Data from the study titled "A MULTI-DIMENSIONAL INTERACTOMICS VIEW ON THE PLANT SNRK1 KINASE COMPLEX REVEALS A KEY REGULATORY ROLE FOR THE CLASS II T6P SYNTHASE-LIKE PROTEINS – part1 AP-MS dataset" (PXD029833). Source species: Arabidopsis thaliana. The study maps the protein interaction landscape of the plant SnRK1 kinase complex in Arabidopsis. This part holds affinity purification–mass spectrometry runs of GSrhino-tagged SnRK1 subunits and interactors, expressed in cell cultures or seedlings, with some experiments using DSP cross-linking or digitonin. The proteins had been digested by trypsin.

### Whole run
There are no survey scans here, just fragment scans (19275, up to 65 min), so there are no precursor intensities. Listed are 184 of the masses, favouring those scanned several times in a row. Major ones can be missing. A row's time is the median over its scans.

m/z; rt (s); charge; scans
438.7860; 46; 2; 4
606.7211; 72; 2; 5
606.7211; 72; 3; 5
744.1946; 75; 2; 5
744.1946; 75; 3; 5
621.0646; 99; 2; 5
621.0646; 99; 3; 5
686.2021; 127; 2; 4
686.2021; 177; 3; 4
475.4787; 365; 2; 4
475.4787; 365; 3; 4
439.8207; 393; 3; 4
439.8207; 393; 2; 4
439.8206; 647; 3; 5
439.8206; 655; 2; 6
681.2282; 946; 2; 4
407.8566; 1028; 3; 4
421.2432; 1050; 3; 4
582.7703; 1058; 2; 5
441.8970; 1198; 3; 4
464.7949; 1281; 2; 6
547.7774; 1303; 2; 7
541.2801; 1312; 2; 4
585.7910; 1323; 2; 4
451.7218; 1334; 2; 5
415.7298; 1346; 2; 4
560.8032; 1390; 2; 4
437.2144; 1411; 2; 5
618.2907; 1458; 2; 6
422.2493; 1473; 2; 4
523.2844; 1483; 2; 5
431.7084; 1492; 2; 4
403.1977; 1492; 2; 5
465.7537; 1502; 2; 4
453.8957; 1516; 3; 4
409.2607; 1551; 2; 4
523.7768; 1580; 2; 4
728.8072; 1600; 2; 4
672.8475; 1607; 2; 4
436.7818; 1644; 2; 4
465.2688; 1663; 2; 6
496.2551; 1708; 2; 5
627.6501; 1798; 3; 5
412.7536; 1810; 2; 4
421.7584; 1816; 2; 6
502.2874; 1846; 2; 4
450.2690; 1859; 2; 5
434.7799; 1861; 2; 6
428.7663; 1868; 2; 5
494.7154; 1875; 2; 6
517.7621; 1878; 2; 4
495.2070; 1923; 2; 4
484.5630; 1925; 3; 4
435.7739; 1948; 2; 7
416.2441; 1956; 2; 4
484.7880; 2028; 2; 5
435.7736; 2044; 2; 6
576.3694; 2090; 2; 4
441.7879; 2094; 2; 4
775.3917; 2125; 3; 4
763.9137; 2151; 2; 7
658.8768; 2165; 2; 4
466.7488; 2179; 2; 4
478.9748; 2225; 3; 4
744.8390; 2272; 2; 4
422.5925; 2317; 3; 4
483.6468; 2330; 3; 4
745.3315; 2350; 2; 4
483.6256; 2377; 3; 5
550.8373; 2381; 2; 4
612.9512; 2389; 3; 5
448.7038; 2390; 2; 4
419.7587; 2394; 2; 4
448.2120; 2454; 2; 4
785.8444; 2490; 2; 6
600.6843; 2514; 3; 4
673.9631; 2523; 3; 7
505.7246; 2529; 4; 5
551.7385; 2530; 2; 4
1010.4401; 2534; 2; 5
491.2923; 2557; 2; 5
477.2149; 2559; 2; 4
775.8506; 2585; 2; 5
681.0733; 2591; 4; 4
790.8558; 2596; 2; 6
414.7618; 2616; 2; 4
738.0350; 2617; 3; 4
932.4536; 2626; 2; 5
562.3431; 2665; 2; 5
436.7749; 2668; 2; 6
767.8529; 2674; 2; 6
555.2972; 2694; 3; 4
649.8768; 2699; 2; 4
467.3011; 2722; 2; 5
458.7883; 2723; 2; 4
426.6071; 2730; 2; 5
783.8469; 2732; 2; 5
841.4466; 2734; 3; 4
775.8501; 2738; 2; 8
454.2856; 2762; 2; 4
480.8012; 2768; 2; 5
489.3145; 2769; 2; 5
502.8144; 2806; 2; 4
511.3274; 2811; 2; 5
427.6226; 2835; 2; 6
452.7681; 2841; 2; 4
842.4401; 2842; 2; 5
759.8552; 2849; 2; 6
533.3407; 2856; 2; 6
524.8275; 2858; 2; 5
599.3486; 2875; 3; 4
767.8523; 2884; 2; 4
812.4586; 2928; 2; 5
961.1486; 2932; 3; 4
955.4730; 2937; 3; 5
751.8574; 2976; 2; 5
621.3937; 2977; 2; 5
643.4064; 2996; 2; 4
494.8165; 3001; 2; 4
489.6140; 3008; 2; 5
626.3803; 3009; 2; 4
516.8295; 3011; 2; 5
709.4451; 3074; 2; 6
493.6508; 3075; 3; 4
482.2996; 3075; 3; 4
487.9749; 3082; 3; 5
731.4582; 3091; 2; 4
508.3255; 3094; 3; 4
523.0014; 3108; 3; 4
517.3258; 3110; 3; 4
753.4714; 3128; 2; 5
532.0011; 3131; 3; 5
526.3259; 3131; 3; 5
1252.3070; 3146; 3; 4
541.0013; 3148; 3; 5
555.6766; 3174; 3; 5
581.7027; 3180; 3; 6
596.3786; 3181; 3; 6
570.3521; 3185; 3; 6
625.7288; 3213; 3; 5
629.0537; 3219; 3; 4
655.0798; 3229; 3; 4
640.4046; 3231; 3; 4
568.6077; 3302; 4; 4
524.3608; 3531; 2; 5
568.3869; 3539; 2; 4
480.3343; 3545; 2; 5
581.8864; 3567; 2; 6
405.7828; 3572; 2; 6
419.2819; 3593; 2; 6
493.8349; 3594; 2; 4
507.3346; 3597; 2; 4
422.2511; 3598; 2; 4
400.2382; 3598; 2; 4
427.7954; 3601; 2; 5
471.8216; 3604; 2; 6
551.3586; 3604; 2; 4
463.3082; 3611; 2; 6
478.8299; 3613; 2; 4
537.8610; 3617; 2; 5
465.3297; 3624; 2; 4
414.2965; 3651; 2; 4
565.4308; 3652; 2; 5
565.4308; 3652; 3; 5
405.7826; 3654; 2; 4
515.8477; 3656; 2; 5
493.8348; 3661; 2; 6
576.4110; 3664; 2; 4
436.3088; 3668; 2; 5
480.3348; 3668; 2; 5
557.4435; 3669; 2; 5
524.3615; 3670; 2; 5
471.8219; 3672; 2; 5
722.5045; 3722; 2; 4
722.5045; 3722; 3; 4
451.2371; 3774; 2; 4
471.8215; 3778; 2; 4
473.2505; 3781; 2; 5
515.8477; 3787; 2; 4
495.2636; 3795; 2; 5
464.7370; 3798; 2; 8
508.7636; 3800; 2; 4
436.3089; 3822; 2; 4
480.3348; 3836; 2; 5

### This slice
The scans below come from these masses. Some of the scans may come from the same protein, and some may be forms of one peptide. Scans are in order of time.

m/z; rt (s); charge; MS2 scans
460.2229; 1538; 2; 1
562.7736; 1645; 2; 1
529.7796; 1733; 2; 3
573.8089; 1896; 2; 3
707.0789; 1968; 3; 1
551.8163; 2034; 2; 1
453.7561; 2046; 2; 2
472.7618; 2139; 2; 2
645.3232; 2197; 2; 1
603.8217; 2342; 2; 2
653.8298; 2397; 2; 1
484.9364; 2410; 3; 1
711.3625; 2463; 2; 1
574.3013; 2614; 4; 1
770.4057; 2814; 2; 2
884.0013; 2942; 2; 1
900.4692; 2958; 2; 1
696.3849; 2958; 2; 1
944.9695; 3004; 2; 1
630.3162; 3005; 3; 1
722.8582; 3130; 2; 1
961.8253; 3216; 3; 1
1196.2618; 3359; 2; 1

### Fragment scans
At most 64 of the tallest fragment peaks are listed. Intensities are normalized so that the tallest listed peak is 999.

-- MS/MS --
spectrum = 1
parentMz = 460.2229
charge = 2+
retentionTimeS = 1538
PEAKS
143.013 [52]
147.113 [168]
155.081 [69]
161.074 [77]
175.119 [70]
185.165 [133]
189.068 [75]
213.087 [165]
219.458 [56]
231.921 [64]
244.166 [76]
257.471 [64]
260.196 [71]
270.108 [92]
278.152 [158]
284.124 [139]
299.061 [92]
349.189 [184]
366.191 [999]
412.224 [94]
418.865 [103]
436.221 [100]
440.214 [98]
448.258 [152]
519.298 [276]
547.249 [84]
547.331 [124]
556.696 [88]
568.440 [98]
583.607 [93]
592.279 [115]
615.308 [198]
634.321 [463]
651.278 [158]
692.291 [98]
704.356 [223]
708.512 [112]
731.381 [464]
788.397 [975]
Top candidate: MGPDAVAMK
Confidence: confident, 99%
Source protein: hypothetical protein (AT9943_LOCUS5020, A0A7G2E4G7)
What each peak is:
147.113  y1
155.081  internal GP
161.074  a2
189.068  b2
213.087  internal PD
270.108  internal GPD
278.152  y2
284.124  internal PDA
349.189  y3
366.191  y7(2+)
448.258  y4
519.298  y5
634.321  y6
731.381  y7
788.397  y8

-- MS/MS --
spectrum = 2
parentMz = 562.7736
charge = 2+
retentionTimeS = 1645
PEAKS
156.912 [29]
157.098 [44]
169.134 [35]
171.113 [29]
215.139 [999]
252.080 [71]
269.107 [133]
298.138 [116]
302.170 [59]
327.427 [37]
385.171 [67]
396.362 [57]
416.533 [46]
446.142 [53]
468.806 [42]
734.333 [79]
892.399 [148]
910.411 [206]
Top candidate: MHPAESVASPV
Confidence: fairly confident, 85%
Source protein: SNF1-related protein kinase catalytic subunit alpha KIN10 (KIN10, Q38997)
What each peak is:
171.113  internal VA
215.139  y2
269.107  b2
298.138  internal PAE
302.170  y3
385.171  internal PAES
734.333  b7-18
892.399  b9-18
910.411  b9

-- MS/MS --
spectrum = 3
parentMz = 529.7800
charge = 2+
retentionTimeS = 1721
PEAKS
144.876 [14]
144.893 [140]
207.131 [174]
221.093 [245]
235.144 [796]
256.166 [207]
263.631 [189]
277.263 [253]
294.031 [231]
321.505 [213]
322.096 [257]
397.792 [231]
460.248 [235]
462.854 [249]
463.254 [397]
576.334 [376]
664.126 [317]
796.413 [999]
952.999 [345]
Top candidate: VYGYLTNTK
Confidence: fairly confident, 90%
Source protein: Trafficking protein particle complex subunit 2-like protein (At2g20930, A0A178VLL4)
What each peak is:
221.093  internal YG
235.144  a2
463.254  y4
576.334  y5
796.413  y7

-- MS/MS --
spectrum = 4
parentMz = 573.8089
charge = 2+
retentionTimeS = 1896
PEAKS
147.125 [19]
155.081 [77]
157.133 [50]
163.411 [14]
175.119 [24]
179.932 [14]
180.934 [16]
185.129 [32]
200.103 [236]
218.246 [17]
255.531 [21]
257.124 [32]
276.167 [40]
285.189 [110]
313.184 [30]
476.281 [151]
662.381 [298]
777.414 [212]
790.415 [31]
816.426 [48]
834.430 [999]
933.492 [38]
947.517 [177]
Top candidate: AGALGDSVSITR
Confidence: confident, 99%
Source protein: Large ribosomal subunit protein eL22y (RPL22C, Q9FE58)
What each peak is:
157.133  internal AL-28
175.119  y1
185.129  internal AL
200.103  b3
276.167  y2
313.184  b4
476.281  y4
662.381  y6
777.414  y7
816.426  y8-18
834.430  y8
947.517  y9

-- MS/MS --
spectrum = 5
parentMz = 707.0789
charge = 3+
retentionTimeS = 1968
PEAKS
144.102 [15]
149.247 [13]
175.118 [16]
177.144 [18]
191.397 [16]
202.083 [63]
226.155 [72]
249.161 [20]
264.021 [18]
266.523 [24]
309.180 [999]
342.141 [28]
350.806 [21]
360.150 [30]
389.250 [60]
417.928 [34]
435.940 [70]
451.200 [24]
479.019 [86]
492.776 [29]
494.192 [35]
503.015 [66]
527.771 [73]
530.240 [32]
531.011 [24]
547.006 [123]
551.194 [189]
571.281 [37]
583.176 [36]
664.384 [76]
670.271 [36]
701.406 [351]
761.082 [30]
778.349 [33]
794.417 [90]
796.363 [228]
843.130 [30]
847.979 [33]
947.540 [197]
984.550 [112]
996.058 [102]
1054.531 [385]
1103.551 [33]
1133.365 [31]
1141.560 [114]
Top candidate: KPTVSVIQGPKPGKPTDLTR
Confidence: fairly confident, 90%
Source protein: Clathrin light chain 2 (CLC2, O04209)
What each peak is:
175.118  y1
226.155  b2
389.250  y3
492.776  y9(2+)
664.384  y19(3+)
701.406  prec-17(3+)
947.540  y18(2+)
984.550  y9
996.058  y19(2+)

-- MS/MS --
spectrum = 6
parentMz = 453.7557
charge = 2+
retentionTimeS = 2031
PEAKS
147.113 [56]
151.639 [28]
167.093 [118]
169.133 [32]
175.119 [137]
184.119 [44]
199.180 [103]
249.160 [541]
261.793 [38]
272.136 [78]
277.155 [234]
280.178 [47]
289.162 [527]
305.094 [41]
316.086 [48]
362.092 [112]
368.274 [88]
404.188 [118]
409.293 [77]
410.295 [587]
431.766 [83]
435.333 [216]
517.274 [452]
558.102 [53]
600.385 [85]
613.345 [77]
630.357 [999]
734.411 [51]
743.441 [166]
Top candidate: YLILDNR
Confidence: tentative, 50%
Competing matches: YLLLDNR (tentative, 50%)
Source protein: SNF1-related protein kinase catalytic subunit alpha KIN10 (KIN10, Q38997) (or a close relative)
What each peak is under the best match:
175.119  y1
249.160  a2
272.136  y2-17
277.155  b2
289.162  y2
404.188  y3
517.274  y4
630.357  y5
743.441  y6

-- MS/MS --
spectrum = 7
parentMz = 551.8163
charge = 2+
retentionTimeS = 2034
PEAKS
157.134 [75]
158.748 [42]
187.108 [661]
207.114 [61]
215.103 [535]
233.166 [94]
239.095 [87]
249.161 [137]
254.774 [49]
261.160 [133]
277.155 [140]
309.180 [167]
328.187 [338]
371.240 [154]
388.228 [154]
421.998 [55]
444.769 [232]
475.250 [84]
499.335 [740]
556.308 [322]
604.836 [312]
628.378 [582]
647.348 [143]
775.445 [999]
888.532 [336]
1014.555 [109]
Top candidate: DVLFEPVRK
Confidence: confident, 99%
Source protein: Protein SUPPRESSOR OF K(+) TRANSPORT GROWTH DEFECT 1 (SKD1, Q9ZNT0)
What each peak is:
187.108  a2
215.103  b2
233.166  internal LF-28
261.160  internal LF
328.187  b3
388.228  y6(2+)
444.769  y7(2+)
499.335  y4
628.378  y5
775.445  y6
888.532  y7

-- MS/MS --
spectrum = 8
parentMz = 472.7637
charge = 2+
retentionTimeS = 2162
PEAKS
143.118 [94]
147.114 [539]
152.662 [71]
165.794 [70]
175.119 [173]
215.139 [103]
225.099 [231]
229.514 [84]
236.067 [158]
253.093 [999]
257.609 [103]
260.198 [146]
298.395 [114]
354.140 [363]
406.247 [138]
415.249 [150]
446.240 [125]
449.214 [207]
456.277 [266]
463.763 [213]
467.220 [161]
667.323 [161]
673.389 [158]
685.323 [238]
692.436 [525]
Top candidate: DHTLFALK
Confidence: confident, 99%
Source protein: Ribosomal protein L27-like (F8M21_110, Q9LXF9)
What each peak is:
147.114  y1
215.139  internal TL
225.099  a2
253.093  b2
260.198  y2
354.140  b3
406.247  y7-18(2+)
415.249  y7(2+)
449.214  b4-18
463.763  prec-18(2+)
467.220  b4
667.323  b6-18
685.323  b6
692.436  y6

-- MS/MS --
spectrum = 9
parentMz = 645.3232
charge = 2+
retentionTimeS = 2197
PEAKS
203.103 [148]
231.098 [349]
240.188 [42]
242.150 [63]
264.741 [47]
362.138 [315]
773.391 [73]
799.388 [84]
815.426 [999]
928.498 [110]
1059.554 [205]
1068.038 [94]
Top candidate: TEMIPTEEALR
Confidence: fairly confident, 90%
Source protein: Molybdopterin biosynthesis protein CNX1 (CNX1, Q39054)
What each peak is:
203.103  a2
231.098  b2
362.138  b3
815.426  y7
1059.554  y9

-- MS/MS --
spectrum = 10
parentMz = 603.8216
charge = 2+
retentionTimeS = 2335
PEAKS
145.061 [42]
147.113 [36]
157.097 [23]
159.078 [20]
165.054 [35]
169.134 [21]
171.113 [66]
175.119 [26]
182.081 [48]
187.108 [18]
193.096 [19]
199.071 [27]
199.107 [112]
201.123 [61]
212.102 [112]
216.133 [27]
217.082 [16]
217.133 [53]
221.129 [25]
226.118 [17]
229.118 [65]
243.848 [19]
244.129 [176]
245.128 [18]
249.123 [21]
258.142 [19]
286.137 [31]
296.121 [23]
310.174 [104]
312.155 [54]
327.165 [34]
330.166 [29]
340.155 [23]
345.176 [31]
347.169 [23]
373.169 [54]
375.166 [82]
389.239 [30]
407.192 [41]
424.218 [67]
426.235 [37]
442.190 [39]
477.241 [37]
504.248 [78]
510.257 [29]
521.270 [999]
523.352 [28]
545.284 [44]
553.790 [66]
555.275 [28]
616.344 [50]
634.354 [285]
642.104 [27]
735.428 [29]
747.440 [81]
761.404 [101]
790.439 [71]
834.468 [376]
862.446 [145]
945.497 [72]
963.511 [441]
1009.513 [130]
Top candidate: SGVESILPNYK
Confidence: confident, 99%
Source protein: SNF1-related protein kinase catalytic subunit alpha KIN10 (KIN10, Q38997)
What each peak is:
145.061  b2
147.113  y1
157.097  internal GV
199.071  internal ES-18
201.123  internal SI
212.102  internal PN
216.133  a3
217.082  internal ES
226.118  b3-18
229.118  internal VE
244.129  b3
286.137  internal GVE
310.174  y2
312.155  internal ESI-18
330.166  internal ESI
345.176  a4
373.169  b4
375.166  internal PNY
407.192  y3-17
424.218  y3
442.190  b5-18
504.248  y4-17
521.270  y4
555.275  b6-18
634.354  y5
747.440  y6
834.468  y7
945.497  y8-18
963.511  y8

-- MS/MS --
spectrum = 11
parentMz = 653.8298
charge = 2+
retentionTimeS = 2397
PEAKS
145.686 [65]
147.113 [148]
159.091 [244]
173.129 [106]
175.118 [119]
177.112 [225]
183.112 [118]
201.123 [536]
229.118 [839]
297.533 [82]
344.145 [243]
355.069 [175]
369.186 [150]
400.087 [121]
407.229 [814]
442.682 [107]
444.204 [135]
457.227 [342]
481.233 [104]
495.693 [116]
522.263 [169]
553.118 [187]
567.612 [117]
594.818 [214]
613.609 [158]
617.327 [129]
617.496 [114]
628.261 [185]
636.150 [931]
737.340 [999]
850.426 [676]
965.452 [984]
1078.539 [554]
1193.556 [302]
Top candidate: LDLDLSQDPYK
Confidence: confident, 99%
Source protein: Mediator-associated protein 3 (At5g42060, Q9FHX8)
What each peak is:
147.113  y1
201.123  a2
229.118  b2
344.145  internal DLD
407.229  y3
444.204  internal DLSQ
457.227  b4
737.340  y6
850.426  y7
965.452  y8
1078.539  y9
1193.556  y10

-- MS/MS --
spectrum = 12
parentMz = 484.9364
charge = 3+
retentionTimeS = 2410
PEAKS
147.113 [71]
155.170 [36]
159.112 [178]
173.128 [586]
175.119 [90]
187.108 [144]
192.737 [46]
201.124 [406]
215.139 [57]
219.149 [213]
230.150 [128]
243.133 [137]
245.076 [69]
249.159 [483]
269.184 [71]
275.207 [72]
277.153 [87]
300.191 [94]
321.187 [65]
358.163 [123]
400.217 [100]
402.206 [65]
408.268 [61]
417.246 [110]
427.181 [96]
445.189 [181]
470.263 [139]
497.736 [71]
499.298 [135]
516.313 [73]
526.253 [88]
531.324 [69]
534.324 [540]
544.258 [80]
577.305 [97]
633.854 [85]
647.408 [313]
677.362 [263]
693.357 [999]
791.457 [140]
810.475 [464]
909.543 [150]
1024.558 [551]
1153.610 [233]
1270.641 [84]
Top candidate: VSLEDVYLGTTKK
Confidence: confident, 99%
Source protein: Chaperone protein dnaJ 2 (ATJ2, P42825)
What each peak is:
147.113  y1
159.112  a2
173.128  internal SL-28
187.108  b2
201.124  internal SL
215.139  internal LE-28
230.150  y4-18(2+)
243.133  internal LE
245.076  internal ED
249.159  internal YL-28
275.207  y2
277.153  internal YL
300.191  b3
358.163  internal LED
445.189  internal SLED
516.313  y5-18
526.253  b5-18
534.324  y5
544.258  b5
577.305  y10(2+)
633.854  y11(2+)
647.408  y6
677.362  y12(2+)
810.475  y7
909.543  y8
1024.558  y9
1153.610  y10

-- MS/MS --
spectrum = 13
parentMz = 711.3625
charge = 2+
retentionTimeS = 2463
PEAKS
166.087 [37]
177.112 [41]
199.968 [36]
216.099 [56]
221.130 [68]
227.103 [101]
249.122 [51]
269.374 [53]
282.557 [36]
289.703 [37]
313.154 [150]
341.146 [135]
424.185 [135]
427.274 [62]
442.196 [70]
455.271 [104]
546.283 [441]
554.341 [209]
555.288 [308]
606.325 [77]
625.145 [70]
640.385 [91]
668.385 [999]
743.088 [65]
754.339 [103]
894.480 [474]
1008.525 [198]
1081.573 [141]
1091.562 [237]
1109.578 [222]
Top candidate: RQAVVNPENTFF
Confidence: confident, 99%
Source protein: Heat shock 70 kDa protein 6, chloroplastic (HSP70-6, Q9STW6) (or a close relative)
What each peak is:
166.087  y1
216.099  internal NT
221.130  internal TF-28
227.103  internal PE
249.122  internal TF
313.154  y2
341.146  internal NPE
442.196  internal PENT
455.271  b4
546.283  b10-18(2+)
554.341  b5
555.288  b10(2+)
640.385  a6
668.385  b6
754.339  y6
894.480  b8
1008.525  b9
1081.573  a10
1091.562  b10-18
1109.578  b10

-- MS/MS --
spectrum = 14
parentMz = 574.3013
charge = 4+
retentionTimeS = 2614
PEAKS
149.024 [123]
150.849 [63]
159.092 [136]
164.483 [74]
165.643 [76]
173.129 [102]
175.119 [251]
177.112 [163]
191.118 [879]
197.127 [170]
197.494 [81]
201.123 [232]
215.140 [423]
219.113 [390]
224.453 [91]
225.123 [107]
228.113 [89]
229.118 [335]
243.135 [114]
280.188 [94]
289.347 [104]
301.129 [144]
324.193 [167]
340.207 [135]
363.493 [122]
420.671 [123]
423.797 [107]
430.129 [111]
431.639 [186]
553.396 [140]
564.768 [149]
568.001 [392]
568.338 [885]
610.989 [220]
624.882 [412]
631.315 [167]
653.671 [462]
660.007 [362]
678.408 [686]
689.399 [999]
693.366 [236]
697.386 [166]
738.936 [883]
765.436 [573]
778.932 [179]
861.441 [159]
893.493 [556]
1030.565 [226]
Top candidate: AFVEQYYHILHQSPGLVHR
Confidence: fairly confident, 90%
Source protein: Nuclear transport factor 2 (NTF2, Q9FME2)
What each peak is:
175.119  y1
191.118  a2
219.113  b2
678.408  y6
697.386  y12(2+)
765.436  y7
778.932  y13(2+)
893.493  y8
1030.565  y9

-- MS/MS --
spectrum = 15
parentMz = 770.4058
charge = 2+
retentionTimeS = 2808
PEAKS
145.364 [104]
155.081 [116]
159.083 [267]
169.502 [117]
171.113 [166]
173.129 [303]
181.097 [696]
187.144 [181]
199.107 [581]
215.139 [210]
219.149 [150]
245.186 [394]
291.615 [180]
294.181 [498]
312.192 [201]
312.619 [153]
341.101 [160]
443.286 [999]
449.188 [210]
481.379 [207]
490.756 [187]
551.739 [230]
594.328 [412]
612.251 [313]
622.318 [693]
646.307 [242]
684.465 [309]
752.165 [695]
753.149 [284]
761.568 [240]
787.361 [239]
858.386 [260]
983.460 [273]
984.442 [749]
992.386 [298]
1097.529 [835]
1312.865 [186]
Top candidate: unknown

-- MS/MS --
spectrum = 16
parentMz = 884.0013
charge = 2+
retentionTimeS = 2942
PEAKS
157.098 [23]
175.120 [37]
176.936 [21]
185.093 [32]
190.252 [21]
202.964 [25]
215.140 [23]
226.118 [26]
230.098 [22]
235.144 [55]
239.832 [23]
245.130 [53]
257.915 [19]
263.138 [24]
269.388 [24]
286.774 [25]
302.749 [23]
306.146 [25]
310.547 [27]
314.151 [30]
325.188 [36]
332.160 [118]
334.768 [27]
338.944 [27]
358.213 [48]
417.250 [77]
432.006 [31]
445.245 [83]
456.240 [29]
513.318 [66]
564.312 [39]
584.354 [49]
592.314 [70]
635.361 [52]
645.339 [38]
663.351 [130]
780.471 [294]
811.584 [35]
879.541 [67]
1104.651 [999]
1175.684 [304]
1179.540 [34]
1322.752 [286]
Top candidate: SPFLFAPQVPVAPLQR
Confidence: confident, 99%
Source protein: SNF1-related protein kinase regulatory subunit beta-1 (KINB1, Q84VQ1)
What each peak is:
157.098  a2
175.120  y1
185.093  b2
226.118  internal PQ
245.130  internal PF
314.151  b3-18
325.188  internal PQV
332.160  b3
358.213  internal PFL
417.250  a4
445.245  b4
513.318  y4
584.354  y5
592.314  b5
645.339  b6-18
663.351  b6
780.471  y7
879.541  y8
1104.651  y10
1175.684  y11
1322.752  y12

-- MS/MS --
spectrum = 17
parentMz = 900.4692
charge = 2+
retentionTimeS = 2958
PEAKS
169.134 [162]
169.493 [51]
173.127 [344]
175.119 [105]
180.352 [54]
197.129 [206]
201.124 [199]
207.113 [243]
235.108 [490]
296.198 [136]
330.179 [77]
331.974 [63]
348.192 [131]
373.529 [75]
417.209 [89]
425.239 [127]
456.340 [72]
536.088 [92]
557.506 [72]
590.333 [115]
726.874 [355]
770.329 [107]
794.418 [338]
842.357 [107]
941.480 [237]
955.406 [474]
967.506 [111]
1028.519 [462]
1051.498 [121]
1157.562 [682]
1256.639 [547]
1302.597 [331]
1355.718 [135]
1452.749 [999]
Top candidate: AYLPVVESFGFSSQLR
Confidence: confident, 99%
Source protein: Elongation factor 2 (LOS1, Q9ASR1)
What each peak is:
169.134  internal PV-28
175.119  y1
197.129  internal PV
207.113  a2
235.108  b2
296.198  internal PVV
330.179  b3-18
348.192  b3
425.239  internal PVVE
590.333  y5
726.874  y13(2+)
794.418  y7
941.480  y8
1028.519  y9
1157.562  y10
1256.639  y11
1452.749  y13

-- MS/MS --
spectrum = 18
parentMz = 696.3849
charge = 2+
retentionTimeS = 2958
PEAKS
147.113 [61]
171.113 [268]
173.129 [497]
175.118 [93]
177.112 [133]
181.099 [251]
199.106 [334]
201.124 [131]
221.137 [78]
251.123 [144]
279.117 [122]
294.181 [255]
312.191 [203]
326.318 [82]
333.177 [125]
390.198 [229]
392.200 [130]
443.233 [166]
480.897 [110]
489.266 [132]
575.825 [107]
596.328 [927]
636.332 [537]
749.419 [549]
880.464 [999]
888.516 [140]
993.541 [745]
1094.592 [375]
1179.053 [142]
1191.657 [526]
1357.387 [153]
Top candidate: SIPTIMIFVGGEK
Confidence: confident, 99%
Source protein: Thioredoxin M2, chloroplastic (TRXM2, Q9SEU8)
What each peak is:
147.113  y1
171.113  internal PT-28
173.129  a2
181.099  internal PT-18
199.106  internal PT
201.124  b2
294.181  internal IPT-18
312.191  internal IPT
333.177  y3
390.198  y4
392.200  internal MIF
443.233  internal PTIM
489.266  y5
596.328  y11(2+)
636.332  y6
749.419  y7
880.464  y8
993.541  y9
1094.592  y10
1191.657  y11

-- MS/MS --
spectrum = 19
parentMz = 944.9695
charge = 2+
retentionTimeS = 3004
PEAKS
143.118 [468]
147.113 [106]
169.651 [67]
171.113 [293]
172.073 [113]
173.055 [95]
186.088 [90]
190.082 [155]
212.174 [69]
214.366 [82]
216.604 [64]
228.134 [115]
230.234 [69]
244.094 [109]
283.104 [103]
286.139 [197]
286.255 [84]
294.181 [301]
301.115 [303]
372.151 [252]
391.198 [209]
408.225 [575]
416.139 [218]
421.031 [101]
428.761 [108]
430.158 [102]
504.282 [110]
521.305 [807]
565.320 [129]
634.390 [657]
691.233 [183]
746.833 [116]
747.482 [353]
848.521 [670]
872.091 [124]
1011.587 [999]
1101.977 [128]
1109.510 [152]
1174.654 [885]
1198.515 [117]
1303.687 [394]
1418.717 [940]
Top candidate: AVDGQDEYYTLILNFK
Confidence: confident, 99%
Source protein: Chaperone protein dnaJ A6, chloroplastic (DJA6, Q9SJZ7)
What each peak is:
143.118  a2
147.113  y1
171.113  b2
173.055  internal DG
186.088  internal GQ
228.134  internal LN
244.094  internal QD
286.139  b3
294.181  y2
301.115  internal DGQ
391.198  y3-17
408.225  y3
416.139  internal DGQD
430.158  internal GQDE
504.282  y4-17
521.305  y4
634.390  y5
747.482  y6
848.521  y7
1011.587  y8
1174.654  y9
1303.687  y10
1418.717  y11

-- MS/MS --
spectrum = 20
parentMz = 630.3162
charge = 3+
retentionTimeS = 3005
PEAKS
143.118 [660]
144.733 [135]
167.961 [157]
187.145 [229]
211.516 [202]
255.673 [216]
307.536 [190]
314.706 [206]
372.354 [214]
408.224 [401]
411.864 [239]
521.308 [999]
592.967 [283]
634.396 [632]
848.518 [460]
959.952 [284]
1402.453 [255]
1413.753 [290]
Same neutral mass as scan 19, in a different charge state and at about the same time. Shared peaks include that scan's y3, y4, y5 and y7.
Top candidate: AVDGQDEYYTLILNFK
Confidence: fairly confident, 90%
Source protein: Chaperone protein dnaJ A6, chloroplastic (DJA6, Q9SJZ7)
What each peak is:
143.118  a2
408.224  y3
521.308  y4
634.396  y5
848.518  y7

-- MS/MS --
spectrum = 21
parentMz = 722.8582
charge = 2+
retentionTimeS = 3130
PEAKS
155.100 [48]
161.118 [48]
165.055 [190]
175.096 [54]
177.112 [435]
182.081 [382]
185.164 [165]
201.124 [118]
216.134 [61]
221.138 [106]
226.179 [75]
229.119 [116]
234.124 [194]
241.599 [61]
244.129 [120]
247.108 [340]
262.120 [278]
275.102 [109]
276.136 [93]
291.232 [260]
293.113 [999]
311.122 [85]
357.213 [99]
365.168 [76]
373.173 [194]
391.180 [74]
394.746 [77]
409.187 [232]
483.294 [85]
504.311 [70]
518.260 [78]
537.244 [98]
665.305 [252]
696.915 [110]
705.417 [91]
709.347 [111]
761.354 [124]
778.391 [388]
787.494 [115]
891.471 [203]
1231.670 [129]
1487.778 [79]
Top candidate: NFFQQIISGVEY
Confidence: confident, 99%
Source protein: SNF1-related protein kinase catalytic subunit alpha KIN10 (KIN10, Q38997) (or a close relative)
What each peak is:
182.081  y1
201.124  internal IS
229.119  internal VE
234.124  a2
244.129  internal SGV
262.120  b2
276.136  internal FQ
293.113  y2-18
311.122  y2
357.213  internal ISGV
373.173  internal SGVE
391.180  b3-18
409.187  b3
483.294  internal QQII
537.244  b4
665.305  b5
761.354  b6-17
778.391  b6
891.471  b7

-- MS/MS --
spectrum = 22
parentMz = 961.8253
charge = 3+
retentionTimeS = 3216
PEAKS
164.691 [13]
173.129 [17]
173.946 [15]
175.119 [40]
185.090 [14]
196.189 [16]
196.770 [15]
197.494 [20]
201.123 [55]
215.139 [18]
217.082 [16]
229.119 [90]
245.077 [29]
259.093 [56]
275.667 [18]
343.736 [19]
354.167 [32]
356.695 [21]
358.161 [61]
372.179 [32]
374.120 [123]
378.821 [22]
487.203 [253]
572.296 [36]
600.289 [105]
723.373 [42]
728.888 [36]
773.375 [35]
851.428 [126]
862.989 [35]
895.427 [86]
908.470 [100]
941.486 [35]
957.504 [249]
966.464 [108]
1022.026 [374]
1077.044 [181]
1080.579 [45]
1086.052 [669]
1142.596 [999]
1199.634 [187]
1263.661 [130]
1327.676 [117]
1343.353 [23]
Top candidate: IDEEILQEVINMGFDRNHLIESLR
Confidence: fairly confident, 90%
Source protein: SNF1-related protein kinase catalytic subunit alpha KIN10 (KIN10, Q38997)
What each peak is:
175.119  y1
201.123  a2
217.082  internal ES
229.119  b2
245.077  internal DE
259.093  internal EE
354.167  internal EEI-18
358.161  b3
372.179  internal EEI
374.120  internal DEE
487.203  b4
572.296  a5
600.289  b5
728.888  y12(2+)
851.428  y14(2+)
957.504  y16(2+)
1022.026  y17(2+)
1077.044  y18-18(2+)
1086.052  y18(2+)
1142.596  y19(2+)
1263.661  y21(2+)

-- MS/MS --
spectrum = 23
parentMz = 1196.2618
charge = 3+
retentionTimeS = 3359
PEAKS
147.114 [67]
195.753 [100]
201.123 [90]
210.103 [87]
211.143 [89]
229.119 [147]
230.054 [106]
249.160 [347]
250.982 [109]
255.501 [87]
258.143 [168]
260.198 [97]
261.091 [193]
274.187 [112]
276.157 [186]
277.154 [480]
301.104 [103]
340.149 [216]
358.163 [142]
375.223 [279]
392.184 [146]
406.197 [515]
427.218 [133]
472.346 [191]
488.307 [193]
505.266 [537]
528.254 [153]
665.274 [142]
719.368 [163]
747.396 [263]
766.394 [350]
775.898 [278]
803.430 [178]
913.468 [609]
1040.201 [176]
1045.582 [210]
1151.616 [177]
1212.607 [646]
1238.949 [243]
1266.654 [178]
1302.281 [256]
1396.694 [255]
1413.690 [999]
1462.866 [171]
Top candidate: LYEVIETPTDIYLVMEYVNSGELFDYIVEK at M+2
Confidence: fairly confident, 90%
Source protein: SNF1-related protein kinase catalytic subunit alpha KIN10 (KIN10, Q38997)
What each peak is:
147.114  y1
201.123  internal EV-28
229.119  internal EV
249.160  a2
258.143  y2-18
261.091  internal ME
276.157  y2
277.154  b2
375.223  y3
392.184  internal YEV
406.197  b3
427.218  internal PTDI
488.307  y4
505.266  b4
747.396  b6
766.394  y6
913.468  y7
1212.607  y10
1413.690  y12

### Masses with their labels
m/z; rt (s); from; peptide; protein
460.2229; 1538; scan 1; MGPDAVAMK; hypothetical protein (A0A7G2E4G7)
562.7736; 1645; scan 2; MHPAESVASPV; KIN10
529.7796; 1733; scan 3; VYGYLTNTK; Trafficking protein particle complex subunit 2-like protein (A0A178VLL4)
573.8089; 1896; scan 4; AGALGDSVSITR; RPL22C
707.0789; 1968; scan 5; KPTVSVIQGPKPGKPTDLTR; CLC2
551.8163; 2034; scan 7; DVLFEPVRK; SKD1
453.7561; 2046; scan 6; YLILDNR (I or L uncertain); KIN10 (or a close relative)
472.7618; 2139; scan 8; DHTLFALK; Ribosomal protein L27-like (Q9LXF9)
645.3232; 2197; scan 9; TEMIPTEEALR; CNX1
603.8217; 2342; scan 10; SGVESILPNYK; KIN10
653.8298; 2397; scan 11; LDLDLSQDPYK; At5g42060
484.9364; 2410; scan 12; VSLEDVYLGTTKK; ATJ2
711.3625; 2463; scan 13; RQAVVNPENTFF; HSP70-6 (or a close relative)
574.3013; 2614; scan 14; AFVEQYYHILHQSPGLVHR; NTF2
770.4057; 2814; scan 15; not assigned; -
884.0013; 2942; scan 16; SPFLFAPQVPVAPLQR; KINB1
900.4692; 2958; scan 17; AYLPVVESFGFSSQLR; LOS1
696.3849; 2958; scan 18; SIPTIMIFVGGEK; TRXM2
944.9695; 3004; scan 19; AVDGQDEYYTLILNFK; DJA6
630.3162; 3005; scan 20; AVDGQDEYYTLILNFK; DJA6
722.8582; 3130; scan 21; NFFQQIISGVEY; KIN10 (or a close relative)
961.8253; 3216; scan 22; IDEEILQEVINMGFDRNHLIESLR; KIN10
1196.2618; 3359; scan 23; LYEVIETPTDIYLVMEYVNSGELFDYIVEK at M+2; KIN10

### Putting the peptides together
- Scans 2, 6, 10, 21, 22 and 23: 6 peptides of SNF1-related protein kinase catalytic subunit alpha KIN10 (KIN10, Q38997). These scans cover residues 10-20, 82-111, 121-132, 293-316, 328-334 and 356-366 of its 512 residues. 2 of the peptides could also come from a close relative.